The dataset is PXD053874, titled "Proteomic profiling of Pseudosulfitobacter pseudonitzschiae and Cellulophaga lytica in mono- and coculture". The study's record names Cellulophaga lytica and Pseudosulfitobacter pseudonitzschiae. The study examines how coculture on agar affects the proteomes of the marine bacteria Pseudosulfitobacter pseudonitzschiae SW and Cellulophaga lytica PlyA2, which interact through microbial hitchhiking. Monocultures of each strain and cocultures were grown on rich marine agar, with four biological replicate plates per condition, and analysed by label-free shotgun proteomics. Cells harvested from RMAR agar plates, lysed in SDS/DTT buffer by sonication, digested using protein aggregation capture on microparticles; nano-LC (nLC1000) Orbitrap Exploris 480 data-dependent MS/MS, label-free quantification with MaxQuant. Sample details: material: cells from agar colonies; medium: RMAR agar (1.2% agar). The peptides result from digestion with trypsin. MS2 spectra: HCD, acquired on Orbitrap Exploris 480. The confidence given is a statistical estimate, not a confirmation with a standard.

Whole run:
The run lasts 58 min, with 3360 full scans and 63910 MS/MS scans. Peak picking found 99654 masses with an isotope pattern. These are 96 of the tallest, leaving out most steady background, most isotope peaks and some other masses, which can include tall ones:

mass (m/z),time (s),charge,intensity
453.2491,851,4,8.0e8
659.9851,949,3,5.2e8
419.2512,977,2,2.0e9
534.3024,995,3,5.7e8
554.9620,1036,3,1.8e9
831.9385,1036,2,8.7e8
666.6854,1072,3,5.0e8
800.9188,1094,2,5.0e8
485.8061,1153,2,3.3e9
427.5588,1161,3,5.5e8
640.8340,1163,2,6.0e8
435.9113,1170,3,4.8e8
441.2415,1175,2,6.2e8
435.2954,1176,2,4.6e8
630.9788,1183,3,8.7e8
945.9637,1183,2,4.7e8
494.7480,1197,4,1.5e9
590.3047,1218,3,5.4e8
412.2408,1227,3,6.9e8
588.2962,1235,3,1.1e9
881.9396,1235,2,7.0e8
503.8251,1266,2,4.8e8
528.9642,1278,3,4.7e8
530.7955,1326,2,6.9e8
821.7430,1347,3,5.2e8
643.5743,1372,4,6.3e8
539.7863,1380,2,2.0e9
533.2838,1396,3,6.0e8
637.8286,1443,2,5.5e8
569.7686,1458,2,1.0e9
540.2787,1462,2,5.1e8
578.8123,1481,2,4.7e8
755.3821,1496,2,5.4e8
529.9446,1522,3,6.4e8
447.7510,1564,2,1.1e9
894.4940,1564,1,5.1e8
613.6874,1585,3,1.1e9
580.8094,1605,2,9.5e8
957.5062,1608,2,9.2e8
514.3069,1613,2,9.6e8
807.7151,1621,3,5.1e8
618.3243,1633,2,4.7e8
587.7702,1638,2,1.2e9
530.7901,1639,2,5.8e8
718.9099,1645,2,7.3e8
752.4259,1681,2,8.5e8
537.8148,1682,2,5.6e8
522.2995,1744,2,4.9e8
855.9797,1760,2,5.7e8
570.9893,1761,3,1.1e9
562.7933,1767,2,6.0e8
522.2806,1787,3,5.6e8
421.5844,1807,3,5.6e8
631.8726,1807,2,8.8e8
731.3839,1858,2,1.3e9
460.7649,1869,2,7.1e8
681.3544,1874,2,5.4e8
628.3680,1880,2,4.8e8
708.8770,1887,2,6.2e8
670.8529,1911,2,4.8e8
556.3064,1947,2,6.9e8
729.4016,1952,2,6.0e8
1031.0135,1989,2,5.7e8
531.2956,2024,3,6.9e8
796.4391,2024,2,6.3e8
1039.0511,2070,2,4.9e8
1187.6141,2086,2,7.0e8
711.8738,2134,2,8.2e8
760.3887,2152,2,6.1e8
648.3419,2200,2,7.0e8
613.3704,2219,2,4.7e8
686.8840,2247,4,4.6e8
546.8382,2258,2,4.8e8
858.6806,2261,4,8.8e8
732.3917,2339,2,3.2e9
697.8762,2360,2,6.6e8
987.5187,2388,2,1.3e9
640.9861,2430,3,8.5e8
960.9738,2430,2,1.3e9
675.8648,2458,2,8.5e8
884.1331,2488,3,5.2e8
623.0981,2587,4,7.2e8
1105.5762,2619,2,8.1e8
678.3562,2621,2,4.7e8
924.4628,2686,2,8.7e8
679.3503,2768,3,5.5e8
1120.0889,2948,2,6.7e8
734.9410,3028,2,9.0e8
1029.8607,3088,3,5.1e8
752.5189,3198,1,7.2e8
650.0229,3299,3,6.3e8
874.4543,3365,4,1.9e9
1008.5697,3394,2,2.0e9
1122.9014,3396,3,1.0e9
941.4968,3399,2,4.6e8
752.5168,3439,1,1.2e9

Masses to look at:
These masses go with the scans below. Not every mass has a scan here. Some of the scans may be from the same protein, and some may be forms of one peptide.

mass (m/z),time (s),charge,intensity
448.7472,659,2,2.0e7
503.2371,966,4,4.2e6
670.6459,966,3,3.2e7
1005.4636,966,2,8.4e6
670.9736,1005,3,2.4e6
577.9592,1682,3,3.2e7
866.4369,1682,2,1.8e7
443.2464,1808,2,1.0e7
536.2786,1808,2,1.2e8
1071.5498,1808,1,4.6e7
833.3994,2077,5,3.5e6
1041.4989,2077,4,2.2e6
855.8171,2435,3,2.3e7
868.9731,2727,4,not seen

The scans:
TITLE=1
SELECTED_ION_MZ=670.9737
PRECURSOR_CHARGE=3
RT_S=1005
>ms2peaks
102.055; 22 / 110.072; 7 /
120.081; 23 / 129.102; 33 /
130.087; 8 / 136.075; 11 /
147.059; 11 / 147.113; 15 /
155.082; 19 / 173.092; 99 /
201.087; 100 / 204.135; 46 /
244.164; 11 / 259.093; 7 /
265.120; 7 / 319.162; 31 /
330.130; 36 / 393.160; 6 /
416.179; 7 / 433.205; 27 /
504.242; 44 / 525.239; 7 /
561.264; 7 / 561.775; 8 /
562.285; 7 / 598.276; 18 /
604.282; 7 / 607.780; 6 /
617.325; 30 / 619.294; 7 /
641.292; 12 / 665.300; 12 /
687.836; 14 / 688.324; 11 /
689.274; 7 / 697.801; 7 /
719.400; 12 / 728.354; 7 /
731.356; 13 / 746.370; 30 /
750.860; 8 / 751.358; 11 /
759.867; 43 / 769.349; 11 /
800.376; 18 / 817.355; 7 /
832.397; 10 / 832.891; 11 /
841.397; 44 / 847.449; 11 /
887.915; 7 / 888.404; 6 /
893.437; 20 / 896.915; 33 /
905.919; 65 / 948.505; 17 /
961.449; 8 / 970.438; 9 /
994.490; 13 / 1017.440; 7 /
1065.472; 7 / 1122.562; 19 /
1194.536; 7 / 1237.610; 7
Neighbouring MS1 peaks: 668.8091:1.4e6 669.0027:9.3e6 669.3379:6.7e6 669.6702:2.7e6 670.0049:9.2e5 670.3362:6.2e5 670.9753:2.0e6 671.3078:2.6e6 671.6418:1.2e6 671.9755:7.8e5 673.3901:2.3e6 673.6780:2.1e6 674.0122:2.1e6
Sequences that fit:
* AEEYGSHDKTFEIANN[Deamidated]GK (high)
Assigned peaks:
102.055  E immonium
110.072  H immonium
120.081  F immonium
129.102  y1-18
130.087  y1-17
136.075  Y immonium
147.113  y1
173.092  a2
201.087  b2
204.135  y2
259.093  internal EE
319.162  y3
330.130  b3
416.179  y4-17
433.205  y4
504.242  y5
561.264  y15^3+
604.282  y16^3+
617.325  y6
665.300  precursor-17^3+
687.836  y12^2+
697.801  b12^2+
728.354  y7-18
731.356  y13^2+
746.370  y7
750.860  y14-18^2+
751.358  y14-17^2+
759.867  y14^2+
832.397  y15-18^2+
832.891  y15-17^2+
841.397  y15^2+
893.437  y8
896.915  y16-18^2+
905.919  y16^2+
970.438  y17^2+
994.490  y9
1237.610  y11

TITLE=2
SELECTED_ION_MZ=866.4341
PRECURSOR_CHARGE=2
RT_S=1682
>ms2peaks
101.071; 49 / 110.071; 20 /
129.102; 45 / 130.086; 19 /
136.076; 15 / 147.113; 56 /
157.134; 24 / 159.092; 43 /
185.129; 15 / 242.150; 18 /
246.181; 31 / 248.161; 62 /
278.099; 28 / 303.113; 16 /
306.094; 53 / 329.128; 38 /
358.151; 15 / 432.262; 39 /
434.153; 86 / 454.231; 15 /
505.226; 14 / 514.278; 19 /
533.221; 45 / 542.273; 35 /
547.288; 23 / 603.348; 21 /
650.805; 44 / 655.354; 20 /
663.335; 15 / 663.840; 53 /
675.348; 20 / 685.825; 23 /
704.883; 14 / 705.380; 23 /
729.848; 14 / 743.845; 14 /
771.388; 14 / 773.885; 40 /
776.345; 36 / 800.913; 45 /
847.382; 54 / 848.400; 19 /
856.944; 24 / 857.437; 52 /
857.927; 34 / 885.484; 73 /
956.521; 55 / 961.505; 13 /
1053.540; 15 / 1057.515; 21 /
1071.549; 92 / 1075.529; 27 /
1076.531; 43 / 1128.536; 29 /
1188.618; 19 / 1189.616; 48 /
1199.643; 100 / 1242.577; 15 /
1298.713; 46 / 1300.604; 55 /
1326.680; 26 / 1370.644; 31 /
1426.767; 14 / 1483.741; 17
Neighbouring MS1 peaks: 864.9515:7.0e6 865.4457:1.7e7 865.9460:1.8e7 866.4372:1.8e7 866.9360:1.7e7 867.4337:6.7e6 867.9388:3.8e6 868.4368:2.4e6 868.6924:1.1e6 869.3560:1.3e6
Sequences that fit:
* MC[+71.0371]QVKDAPIQDWVK (fairly high)
Assigned peaks:
101.071  Q immonium
129.102  y1-18
130.086  y1-17
147.113  y1
159.092  W immonium
242.150  internal IQ
246.181  y2
278.099  a2
303.113  internal C[+71.0371]Q
306.094  b2
432.262  y3
434.153  b3
454.231  internal PIQD
505.226  a4
533.221  b4
547.288  y4
650.805  b11^2+
675.348  y5
704.883  y12-18^2+
705.380  y12-17^2+
743.845  b12^2+
776.345  b6
800.913  y13^2+
847.382  b7
857.927  precursor-17^2+
885.484  y7
956.521  y8
1053.540  y9-18
1057.515  b9
1071.549  y9
1199.643  y10
1298.713  y11
1300.604  b11
1426.767  y12

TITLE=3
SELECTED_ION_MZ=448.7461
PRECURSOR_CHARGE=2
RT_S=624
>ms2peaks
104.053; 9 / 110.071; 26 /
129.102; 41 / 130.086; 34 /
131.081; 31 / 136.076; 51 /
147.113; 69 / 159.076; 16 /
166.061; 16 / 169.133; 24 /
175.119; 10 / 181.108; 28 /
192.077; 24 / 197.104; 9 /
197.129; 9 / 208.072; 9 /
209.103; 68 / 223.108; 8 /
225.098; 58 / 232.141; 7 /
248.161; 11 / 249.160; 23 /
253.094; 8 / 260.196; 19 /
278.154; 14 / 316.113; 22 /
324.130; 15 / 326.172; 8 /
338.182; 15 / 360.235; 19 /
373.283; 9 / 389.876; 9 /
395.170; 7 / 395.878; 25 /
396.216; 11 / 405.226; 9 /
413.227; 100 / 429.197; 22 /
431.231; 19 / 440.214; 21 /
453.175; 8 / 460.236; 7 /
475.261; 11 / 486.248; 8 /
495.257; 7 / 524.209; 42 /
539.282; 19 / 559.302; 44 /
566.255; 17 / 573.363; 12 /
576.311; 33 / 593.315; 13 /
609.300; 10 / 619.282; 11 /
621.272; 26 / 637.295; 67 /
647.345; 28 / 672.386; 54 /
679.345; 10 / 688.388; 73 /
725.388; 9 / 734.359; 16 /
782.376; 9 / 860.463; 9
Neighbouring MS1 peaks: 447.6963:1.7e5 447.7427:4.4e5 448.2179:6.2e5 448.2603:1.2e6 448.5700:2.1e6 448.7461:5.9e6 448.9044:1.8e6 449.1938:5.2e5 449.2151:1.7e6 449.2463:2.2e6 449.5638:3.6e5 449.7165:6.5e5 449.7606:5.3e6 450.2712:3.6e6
Sequences that fit:
* AHDAELIK (high)
Assigned peaks:
110.071  H immonium
129.102  y1-18
130.086  y1-17
147.113  y1
181.108  a2
209.103  b2
260.196  y2
316.113  internal DAE
324.130  b3
373.283  y3
395.170  b4
413.227  y7^2+
429.197  internal DAEL
453.175  internal HDAE
524.209  b5
573.363  y5
609.300  a6
619.282  b6-18
637.295  b6
688.388  y6
Probably co-isolated: SAPVENVATDGKR (3+, m/z 448.57): b2 159.076, y1 175.119, y3 360.235, y4 475.261, y5 576.311, y6 647.345, y8 860.463

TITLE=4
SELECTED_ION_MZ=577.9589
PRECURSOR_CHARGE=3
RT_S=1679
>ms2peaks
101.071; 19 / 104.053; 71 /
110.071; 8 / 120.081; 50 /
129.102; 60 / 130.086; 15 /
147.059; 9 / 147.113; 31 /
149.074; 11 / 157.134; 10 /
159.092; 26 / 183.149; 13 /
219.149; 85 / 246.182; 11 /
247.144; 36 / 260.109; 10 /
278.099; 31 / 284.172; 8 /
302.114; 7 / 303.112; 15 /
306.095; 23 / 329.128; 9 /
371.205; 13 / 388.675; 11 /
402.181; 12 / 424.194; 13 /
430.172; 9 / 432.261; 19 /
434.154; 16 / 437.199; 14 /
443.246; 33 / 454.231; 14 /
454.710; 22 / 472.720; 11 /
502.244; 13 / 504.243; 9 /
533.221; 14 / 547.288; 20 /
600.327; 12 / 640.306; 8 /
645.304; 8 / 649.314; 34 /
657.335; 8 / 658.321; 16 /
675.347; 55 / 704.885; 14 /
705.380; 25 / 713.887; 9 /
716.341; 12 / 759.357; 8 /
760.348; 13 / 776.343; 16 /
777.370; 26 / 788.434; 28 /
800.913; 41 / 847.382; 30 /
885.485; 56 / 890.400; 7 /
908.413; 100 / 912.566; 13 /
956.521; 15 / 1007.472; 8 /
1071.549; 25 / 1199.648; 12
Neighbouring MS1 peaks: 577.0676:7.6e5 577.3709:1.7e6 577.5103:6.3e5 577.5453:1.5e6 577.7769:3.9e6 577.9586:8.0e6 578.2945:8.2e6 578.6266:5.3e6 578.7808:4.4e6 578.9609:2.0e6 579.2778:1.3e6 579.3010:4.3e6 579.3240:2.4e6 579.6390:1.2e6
Same neutral mass as scan 2, in a different charge state and at about the same time. The peaks in common include that scan's y3, y4, y5, y7, y8, y9, y10 and y13^2+.
Sequences that fit:
* MC[+71.0371]QVKDAPIQDWVK (fairly high)
Assigned peaks:
101.071  Q immonium
104.053  M immonium
129.102  y1-18
130.086  y1-17
147.113  y1
159.092  W immonium
246.182  y2
278.099  a2
302.114  internal DW
303.112  internal C[+71.0371]Q
306.095  b2
388.675  b6^2+
402.181  internal C[+71.0371]QV
424.194  b7^2+
430.172  internal QDW
432.261  y3
434.154  b3
443.246  y7^2+
454.231  internal PIQD
472.720  b8^2+
533.221  b4
547.288  y4
600.327  y10^2+
640.306  internal PIQDW
657.335  y5-18
658.321  y5-17
675.347  y5
704.885  y12-18^2+
705.380  y12-17^2+
713.887  y12^2+
776.343  b6
788.434  y6
800.913  y13^2+
847.382  b7
885.485  y7
956.521  y8
1071.549  y9
1199.648  y10

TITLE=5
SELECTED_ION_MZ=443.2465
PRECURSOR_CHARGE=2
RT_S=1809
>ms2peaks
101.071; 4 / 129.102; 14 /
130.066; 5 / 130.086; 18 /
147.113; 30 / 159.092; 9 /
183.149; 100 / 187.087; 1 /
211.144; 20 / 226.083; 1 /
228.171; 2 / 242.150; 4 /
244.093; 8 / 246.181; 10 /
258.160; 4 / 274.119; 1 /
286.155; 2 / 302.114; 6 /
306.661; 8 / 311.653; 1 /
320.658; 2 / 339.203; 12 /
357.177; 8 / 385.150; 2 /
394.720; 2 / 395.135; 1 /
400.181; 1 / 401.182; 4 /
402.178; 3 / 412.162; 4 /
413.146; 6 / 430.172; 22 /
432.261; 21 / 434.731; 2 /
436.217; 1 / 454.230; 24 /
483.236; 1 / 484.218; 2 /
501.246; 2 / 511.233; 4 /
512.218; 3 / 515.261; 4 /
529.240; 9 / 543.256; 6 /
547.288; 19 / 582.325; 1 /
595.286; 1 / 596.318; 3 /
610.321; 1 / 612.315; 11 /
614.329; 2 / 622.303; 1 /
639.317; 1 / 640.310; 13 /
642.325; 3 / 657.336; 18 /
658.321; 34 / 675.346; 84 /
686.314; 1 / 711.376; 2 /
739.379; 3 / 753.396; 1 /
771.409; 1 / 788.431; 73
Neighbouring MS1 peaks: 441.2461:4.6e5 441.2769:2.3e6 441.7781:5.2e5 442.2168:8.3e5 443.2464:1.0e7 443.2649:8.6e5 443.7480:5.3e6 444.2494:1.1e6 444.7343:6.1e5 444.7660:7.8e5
Against scan 2, this peptide measures about 846.38 Da lighter. Recurring here: that scan's y1, y2, y3, y4 and y5. Moved by the same mass: that scan's b9 to 211.144 (b2 here), b11 to 454.230 (b4 here).
Sequences that fit:
* PIQDWVK (high)
Assigned peaks:
101.071  Q immonium
129.102  y1-18
130.086  y1-17
147.113  y1
159.092  W immonium
183.149  a2
211.144  b2
228.171  y2-18
242.150  internal IQ
244.093  internal QD
246.181  y2
258.160  internal WV-28
274.119  internal DW-28
286.155  internal WV
302.114  internal DW
339.203  b3
357.177  internal IQD
394.720  y6^2+
401.182  internal DWV
430.172  internal QDW
432.261  y3
434.731  precursor-17^2+
436.217  b4-18
454.230  b4
529.240  internal QDWV
543.256  internal IQDW
547.288  y4
612.315  a5
622.303  b5-18
640.310  b5
657.336  y5-18
658.321  y5-17
675.346  y5
739.379  b6
771.409  y6-17
788.431  y6

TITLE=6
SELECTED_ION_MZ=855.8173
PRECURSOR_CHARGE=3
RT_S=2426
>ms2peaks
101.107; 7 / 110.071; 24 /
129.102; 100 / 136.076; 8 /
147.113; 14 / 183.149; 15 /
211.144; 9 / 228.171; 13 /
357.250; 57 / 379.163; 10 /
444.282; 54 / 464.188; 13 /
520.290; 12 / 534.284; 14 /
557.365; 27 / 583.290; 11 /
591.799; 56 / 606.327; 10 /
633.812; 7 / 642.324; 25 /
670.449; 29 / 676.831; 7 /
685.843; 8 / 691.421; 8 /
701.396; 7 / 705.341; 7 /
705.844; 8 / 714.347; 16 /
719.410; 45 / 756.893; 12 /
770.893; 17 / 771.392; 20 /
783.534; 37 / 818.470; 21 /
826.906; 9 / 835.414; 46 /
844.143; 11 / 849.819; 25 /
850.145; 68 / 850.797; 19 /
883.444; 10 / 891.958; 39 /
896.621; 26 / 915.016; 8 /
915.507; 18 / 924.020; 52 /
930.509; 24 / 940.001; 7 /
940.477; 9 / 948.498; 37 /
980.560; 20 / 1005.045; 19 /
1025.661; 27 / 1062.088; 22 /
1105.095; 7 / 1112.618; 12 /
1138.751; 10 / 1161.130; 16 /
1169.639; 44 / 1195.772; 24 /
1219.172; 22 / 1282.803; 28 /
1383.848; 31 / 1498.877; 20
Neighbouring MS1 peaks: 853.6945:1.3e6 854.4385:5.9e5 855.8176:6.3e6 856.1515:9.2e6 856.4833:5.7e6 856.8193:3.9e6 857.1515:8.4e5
Sequences that fit:
* KVNTYLPNHDTSGLEILILSPLK (high)
Assigned peaks:
101.107  a1
110.071  H immonium
129.102  y1-18
136.076  Y immonium
147.113  y1
211.144  b2-17
228.171  b2
357.250  y3
379.163  internal NTY
444.282  y4
464.188  internal PNHD
534.284  b9^2+
557.365  y5
583.290  b10-17^2+
591.799  b10^2+
606.327  b5
633.812  b11-17^2+
642.324  b11^2+
670.449  y6
676.831  b12-18^2+
685.843  b12^2+
701.396  b6-18
705.341  b13-18^2+
705.844  b13-17^2+
714.347  b13^2+
719.410  b6
770.893  b14^2+
771.392  b14^2+ 13C
783.534  y7
818.470  y15^2+
826.906  b15-17^2+
835.414  b15^2+
849.819  precursor-18^3+
850.145  precursor-17^3+
883.444  b16-17^2+
891.958  b16^2+
896.621  y8
915.016  y17-18^2+
915.507  y17-17^2+
924.020  y17^2+
930.509  b8
948.498  b17^2+
980.560  y18^2+
1005.045  b18^2+
1025.661  y9
1062.088  y19^2+
1105.095  b20^2+
1112.618  y20^2+
1138.751  y10
1161.130  y21-17^2+
1169.639  y21^2+
1195.772  y11
1219.172  y22^2+
1282.803  y12
1383.848  y13
1498.877  y14

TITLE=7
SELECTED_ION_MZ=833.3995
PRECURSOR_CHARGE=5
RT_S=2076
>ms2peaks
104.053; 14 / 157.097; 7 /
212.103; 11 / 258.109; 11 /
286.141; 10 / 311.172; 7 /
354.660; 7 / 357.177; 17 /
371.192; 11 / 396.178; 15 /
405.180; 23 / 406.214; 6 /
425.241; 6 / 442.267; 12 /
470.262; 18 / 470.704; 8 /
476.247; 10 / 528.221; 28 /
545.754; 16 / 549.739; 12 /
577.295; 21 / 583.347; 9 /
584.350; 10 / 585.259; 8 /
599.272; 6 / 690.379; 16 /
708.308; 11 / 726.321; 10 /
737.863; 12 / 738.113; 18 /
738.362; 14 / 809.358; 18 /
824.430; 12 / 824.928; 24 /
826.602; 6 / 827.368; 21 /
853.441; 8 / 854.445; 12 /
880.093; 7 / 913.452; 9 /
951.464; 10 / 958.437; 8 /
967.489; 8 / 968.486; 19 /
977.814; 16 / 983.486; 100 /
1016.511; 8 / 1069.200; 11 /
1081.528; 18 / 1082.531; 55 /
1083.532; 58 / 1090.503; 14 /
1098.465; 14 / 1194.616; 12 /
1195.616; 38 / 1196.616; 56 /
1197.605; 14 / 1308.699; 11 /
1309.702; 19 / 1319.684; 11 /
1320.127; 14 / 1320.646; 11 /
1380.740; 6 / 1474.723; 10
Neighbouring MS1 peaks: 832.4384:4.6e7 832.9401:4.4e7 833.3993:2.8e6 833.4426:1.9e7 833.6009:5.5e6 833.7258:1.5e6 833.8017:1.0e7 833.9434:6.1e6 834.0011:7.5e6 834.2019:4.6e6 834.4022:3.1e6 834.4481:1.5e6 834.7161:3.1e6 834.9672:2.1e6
Sequences that fit:
* HGAFDPTTMGTVPNVGLMAQKAEEYGSHDKTFEIANNGK (low)
Assigned peaks:
104.053  M immonium
311.172  internal VPN
354.660  b7-18^2+
405.180  b8-18^2+
470.704  b9-18^2+
528.221  b5
549.739  b11-18^2+
599.272  b12-18^2+
708.308  b7-18
726.321  b7
809.358  b8-18
827.368  b8
880.093  y24^3+
983.486  y27^3+
1016.511  y28^3+
1069.200  y30^3+
1098.465  b11-18
1474.723  y27^2+
Probably co-isolated: VGEALLNNYITATER (2+, m/z 832.44): b2 157.097, b3 286.141, b4 357.177, b5 470.262, y4 476.247, y5 577.295, b6 583.347, y6 690.379, y7 853.441, y8 967.489, y9 1081.528, y10 1194.616

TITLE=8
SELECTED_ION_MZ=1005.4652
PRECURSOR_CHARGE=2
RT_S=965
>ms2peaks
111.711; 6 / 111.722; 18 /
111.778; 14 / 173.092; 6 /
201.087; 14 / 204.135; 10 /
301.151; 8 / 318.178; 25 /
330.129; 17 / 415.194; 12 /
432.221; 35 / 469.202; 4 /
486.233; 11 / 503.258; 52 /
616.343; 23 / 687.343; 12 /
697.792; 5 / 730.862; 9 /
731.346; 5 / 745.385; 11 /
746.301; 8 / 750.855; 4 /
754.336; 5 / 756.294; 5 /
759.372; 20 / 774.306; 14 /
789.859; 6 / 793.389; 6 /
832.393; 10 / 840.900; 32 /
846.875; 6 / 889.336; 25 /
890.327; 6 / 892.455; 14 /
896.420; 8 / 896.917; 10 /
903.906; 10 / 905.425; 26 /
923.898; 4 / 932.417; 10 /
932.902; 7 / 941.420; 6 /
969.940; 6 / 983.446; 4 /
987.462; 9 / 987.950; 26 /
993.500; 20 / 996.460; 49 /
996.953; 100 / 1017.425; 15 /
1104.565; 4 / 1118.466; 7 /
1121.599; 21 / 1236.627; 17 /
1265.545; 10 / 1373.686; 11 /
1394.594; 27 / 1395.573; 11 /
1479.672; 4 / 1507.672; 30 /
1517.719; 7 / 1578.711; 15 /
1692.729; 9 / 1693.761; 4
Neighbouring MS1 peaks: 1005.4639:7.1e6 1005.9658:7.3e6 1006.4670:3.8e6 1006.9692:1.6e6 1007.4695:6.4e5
Relative to scan 1, the neutral mass is about 0.98 Da lighter. Recurring here: that scan's b2, b3, b12^2+ and y2. Moved by the same mass: scan 1's y3 to 318.178, y4 to 432.221, y5 to 503.258, y6 to 616.343, y7 to 745.385.
Sequences that fit:
* AEEYGSHDKTFEIANNGK (high)
Assigned peaks:
173.092  a2
201.087  b2
204.135  y2
301.151  y3-17
318.178  y3
330.129  b3
415.194  y4-17
432.221  y4
486.233  y5-17
503.258  y5
616.343  y6
687.343  y12^2+
697.792  b12^2+
730.862  y13^2+
745.385  y7
750.855  y14-17^2+
754.336  b13^2+
756.294  b7-18
759.372  y14^2+
774.306  b7
789.859  b14^2+
832.393  y15-17^2+
840.900  y15^2+
846.875  b15^2+
889.336  b8
892.455  y8
896.420  y16-18^2+
896.917  y16-17^2+
903.906  b16^2+
905.425  y16^2+
923.898  b17-17^2+
932.417  b17^2+
969.940  y17^2+
993.500  y9
996.460  precursor-18^2+
996.953  precursor-17^2+
1017.425  b9
1104.565  y10-17
1118.466  b10
1121.599  y10
1236.627  y11
1265.545  b11
1373.686  y12
1394.594  b12
1479.672  a13
1507.672  b13
1517.719  y14
1578.711  b14

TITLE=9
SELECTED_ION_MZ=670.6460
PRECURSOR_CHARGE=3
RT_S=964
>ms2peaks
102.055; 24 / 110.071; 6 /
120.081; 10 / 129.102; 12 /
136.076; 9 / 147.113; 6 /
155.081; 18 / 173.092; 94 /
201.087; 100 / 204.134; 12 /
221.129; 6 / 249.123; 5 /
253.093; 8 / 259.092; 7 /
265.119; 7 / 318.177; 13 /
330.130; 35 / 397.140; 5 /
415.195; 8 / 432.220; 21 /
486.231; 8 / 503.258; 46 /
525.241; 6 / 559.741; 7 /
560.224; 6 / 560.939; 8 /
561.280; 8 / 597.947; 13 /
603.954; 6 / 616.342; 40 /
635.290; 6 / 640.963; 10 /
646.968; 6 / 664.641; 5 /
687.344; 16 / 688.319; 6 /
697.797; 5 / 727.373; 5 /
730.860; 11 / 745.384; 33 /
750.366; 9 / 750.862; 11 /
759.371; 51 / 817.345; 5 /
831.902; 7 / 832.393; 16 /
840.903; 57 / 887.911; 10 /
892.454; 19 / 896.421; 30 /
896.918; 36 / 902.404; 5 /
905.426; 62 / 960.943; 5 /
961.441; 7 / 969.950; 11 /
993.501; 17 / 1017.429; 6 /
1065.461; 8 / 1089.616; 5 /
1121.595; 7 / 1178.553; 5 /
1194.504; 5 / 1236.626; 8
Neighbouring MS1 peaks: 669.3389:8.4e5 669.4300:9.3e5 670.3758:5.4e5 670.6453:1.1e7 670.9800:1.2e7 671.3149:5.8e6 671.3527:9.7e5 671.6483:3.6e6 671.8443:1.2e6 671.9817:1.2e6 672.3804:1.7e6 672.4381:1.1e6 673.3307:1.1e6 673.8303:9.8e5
The same neutral mass as scan 8, in a different charge state and at about the same time. The peaks in common include scan 8's y10, y11, y12^2+, y13^2+, y14^2+, y15^2+, y16^2+ and y17^2+.
Sequences that fit:
* AEEYGSHDKTFEIANNGK (high)
Assigned peaks:
102.055  E immonium
110.071  H immonium
120.081  F immonium
129.102  y1-18
136.076  Y immonium
147.113  y1
173.092  a2
201.087  b2
204.134  y2
221.129  internal TF-28
249.123  internal TF
253.093  internal HD
259.092  internal EE
318.177  y3
330.130  b3
415.195  y4-17
432.220  y4
486.231  y5-17
503.258  y5
559.741  b10^2+
560.939  y15^3+
603.954  y16^3+
616.342  y6
646.968  y17^3+
664.641  precursor-18^3+
687.344  y12^2+
697.797  b12^2+
727.373  y7-18
730.860  y13^2+
745.384  y7
750.366  y14-18^2+
750.862  y14-17^2+
759.371  y14^2+
831.902  y15-18^2+
832.393  y15-17^2+
840.903  y15^2+
892.454  y8
896.421  y16-18^2+
896.918  y16-17^2+
905.426  y16^2+
960.943  y17-18^2+
961.441  y17-17^2+
969.950  y17^2+
993.501  y9
1017.429  b9
1121.595  y10
1236.626  y11

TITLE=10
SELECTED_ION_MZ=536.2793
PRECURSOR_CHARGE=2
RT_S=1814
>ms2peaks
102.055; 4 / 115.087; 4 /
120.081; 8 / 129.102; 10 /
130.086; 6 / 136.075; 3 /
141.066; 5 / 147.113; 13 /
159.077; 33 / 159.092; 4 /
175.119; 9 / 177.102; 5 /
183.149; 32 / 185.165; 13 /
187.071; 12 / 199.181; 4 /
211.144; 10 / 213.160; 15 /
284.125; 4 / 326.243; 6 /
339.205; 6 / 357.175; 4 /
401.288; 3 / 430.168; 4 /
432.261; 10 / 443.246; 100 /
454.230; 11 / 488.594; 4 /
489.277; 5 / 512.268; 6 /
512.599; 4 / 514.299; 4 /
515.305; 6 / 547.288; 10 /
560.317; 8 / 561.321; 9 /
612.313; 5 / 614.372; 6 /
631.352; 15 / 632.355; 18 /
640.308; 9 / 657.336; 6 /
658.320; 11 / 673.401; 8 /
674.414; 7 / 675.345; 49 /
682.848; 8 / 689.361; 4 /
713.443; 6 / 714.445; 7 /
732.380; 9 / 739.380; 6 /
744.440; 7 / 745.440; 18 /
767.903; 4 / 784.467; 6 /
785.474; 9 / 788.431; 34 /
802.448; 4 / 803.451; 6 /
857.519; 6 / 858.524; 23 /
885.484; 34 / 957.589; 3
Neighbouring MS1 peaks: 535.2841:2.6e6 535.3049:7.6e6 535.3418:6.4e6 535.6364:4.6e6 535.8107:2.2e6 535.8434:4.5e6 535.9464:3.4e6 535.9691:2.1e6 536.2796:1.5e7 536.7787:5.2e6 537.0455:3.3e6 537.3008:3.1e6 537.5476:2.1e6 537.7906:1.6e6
Against scan 5, this peptide measures about 186.07 Da heavier. The two peak together, so the shorter may have broken off the longer in the ion source. Shared peaks include that scan's y1, y3, y4, y5 and y6.
Sequences that fit:
* DAPIQDWVK (high)
Assigned peaks:
129.102  y1-18
130.086  y1-17
147.113  y1
159.077  a2
159.092  W immonium
183.149  internal PI-28
187.071  b2
211.144  internal PI
284.125  b3
339.205  internal PIQ
357.175  internal IQD
432.261  y3
443.246  y7^2+
454.230  internal PIQD
547.288  y4
640.308  internal PIQDW
657.336  y5-18
658.320  y5-17
675.345  y5
739.380  internal PIQDWV
788.431  y6
885.484  y7
Probably co-isolated: IVILAAGIGSR (2+, m/z 535.34): y1 175.119, b2 213.160, b3 326.243, y5 489.277, y6 560.317, y7 631.352, y8 744.440, y9 857.519

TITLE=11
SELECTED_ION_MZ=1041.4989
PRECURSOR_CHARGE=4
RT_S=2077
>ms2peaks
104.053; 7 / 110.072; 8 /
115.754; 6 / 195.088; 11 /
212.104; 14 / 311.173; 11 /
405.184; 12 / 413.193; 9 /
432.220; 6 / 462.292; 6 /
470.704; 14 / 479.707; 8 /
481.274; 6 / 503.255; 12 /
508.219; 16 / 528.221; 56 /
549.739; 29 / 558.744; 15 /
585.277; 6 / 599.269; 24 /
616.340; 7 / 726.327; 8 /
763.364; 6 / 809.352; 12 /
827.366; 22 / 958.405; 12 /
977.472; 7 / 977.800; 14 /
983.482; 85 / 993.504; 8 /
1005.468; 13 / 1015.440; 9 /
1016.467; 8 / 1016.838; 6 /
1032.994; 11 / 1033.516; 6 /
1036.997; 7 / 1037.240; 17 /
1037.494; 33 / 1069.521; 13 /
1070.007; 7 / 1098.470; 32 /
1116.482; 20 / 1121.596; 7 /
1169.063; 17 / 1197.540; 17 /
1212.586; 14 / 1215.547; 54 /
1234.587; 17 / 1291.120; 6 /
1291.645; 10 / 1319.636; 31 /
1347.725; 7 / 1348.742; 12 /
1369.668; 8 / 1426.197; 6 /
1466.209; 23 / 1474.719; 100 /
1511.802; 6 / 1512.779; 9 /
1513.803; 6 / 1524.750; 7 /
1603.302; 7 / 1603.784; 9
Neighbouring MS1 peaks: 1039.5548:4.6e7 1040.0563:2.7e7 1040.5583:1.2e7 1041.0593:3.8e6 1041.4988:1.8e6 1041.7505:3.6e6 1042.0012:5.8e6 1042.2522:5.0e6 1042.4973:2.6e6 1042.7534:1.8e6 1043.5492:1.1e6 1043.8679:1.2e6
Relative to scan 9, this peptide measures about 2153.05 Da heavier. Recurring here: scan 9's y4, y5, y6, y9 and y10.
Sequences that fit:
* HGAFDPTTMGTVPNVGLMAQKAEEYGSHDKTFEIANNGK (high)
Assigned peaks:
104.053  M immonium
110.072  H immonium
195.088  b2
212.104  internal PN
311.173  internal VPN
405.184  b8-18^2+
413.193  b4
432.220  y4
470.704  b9-18^2+
479.707  b9^2+
503.255  y5
508.219  b10^2+
528.221  b5
549.739  b11-18^2+
558.744  b11^2+
599.269  b12-18^2+
616.340  y6
726.327  b7
763.364  b15^2+
809.352  b8-18
827.366  b8
958.405  b9
983.482  y27^3+
993.504  y9
1005.468  y18^2+
1015.440  b10
1036.997  precursor-18^4+
1037.240  precursor-17^4+
1037.494  precursor-17^4+ 13C
1069.521  y19^2+
1098.470  b11-18
1116.482  b11
1121.596  y10
1169.063  y21^2+
1197.540  b12-18
1212.586  y34^3+
1215.547  b12
1234.587  y22^2+
1291.120  y23^2+
1319.636  y24^2+
1426.197  y26^2+
1466.209  y27-17^2+
1474.719  y27^2+
1603.302  y30^2+

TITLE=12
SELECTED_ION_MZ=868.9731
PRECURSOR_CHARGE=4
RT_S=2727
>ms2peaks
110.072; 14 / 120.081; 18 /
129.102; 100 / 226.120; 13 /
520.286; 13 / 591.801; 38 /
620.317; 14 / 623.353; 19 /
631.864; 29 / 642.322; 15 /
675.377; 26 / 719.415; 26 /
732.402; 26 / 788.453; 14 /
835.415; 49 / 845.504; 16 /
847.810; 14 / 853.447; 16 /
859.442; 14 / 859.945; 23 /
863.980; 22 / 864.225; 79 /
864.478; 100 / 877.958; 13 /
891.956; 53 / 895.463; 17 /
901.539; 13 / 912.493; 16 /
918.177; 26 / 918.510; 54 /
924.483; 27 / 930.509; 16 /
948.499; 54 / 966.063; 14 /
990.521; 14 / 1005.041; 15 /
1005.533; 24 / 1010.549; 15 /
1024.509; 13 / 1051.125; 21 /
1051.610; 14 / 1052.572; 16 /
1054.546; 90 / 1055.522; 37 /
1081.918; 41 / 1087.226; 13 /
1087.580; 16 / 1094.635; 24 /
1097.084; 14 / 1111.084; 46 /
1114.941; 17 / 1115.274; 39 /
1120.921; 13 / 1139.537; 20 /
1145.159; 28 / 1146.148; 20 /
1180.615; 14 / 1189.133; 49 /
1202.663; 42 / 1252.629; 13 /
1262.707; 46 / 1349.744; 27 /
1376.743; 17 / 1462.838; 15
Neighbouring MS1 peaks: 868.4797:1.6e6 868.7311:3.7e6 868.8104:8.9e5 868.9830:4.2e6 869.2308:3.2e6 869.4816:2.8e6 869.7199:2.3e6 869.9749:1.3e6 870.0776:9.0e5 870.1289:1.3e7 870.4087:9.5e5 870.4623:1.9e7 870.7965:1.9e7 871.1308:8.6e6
Sequences that fit:
* KVNTYLPNHDTSGLEILILSPLKATEYTLAR at M+2 (fairly high)
Assigned peaks:
110.072  H immonium
591.801  b10^2+
623.353  y5
631.864  y11^2+
642.322  b11^2+
675.377  y12^2+
719.415  b6
788.453  y14^2+
835.415  b15^2+
847.810  y23^3+
853.447  y7
863.980  precursor-18^4+
864.225  precursor-17^4+
864.478  precursor-17^4+ 13C
891.956  b16^2+
901.539  y16^2+
912.493  b8-18
918.177  y25^3+
918.510  y25^3+ 13C
924.483  y8
930.509  b8
948.499  b17^2+
966.063  y17^2+
1005.041  b18^2+
1051.125  y19^2+
1052.572  y9
1081.918  y29^3+
1094.635  y20^2+
1114.941  y30^3+
1115.274  y30^3+ 13C
1145.159  y21^2+
1202.663  y22^2+
1262.707  y11
1349.744  y12
1376.743  y25^2+
1462.838  y13

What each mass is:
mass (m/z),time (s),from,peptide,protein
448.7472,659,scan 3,AHDAELIK,Isocitrate dehydrogenase [NADP] (F0RFA8)
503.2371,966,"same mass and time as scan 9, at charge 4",AEEYGSHDKTFEIANNGK,Isocitrate dehydrogenase [NADP] (F0RFA8)
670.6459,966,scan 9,AEEYGSHDKTFEIANNGK,Isocitrate dehydrogenase [NADP] (F0RFA8)
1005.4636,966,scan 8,AEEYGSHDKTFEIANNGK,Isocitrate dehydrogenase [NADP] (F0RFA8)
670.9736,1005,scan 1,AEEYGSHDKTFEIANN[Deamidated]GK,Isocitrate dehydrogenase [NADP] (F0RFA8)
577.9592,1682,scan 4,MC[+71.0371]QVKDAPIQDWVK,Isocitrate dehydrogenase [NADP] (F0RFA8)
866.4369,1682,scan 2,MC[+71.0371]QVKDAPIQDWVK,Isocitrate dehydrogenase [NADP] (F0RFA8)
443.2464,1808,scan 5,PIQDWVK,Isocitrate dehydrogenase [NADP] (F0RFA8)
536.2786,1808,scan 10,DAPIQDWVK,Isocitrate dehydrogenase [NADP] (F0RFA8)
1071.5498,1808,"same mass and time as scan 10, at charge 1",DAPIQDWVK,Isocitrate dehydrogenase [NADP] (F0RFA8)
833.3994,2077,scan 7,HGAFDPTTMGTVPNVGLMAQKAEEYGSHDKTFEIANNGK (uncertain),"Isocitrate dehydrogenase [NADP] (F0RFA8), if the peptide is right"
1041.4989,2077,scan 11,HGAFDPTTMGTVPNVGLMAQKAEEYGSHDKTFEIANNGK,Isocitrate dehydrogenase [NADP] (F0RFA8)
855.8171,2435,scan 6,KVNTYLPNHDTSGLEILILSPLK,Isocitrate dehydrogenase [NADP] (F0RFA8)
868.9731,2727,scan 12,KVNTYLPNHDTSGLEILILSPLKATEYTLAR at M+2,Isocitrate dehydrogenase [NADP] (F0RFA8)

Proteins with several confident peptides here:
- Scans 1, 2, 3, 4, 5, 6, 8, 9, 10, 11 and 12: 8 peptides of Isocitrate dehydrogenase [NADP] (Celly_0015, F0RFA8). These scans cover residues 392-430, 454-467 and 489-527 of its 736 residues. Scan 7 may belong here too.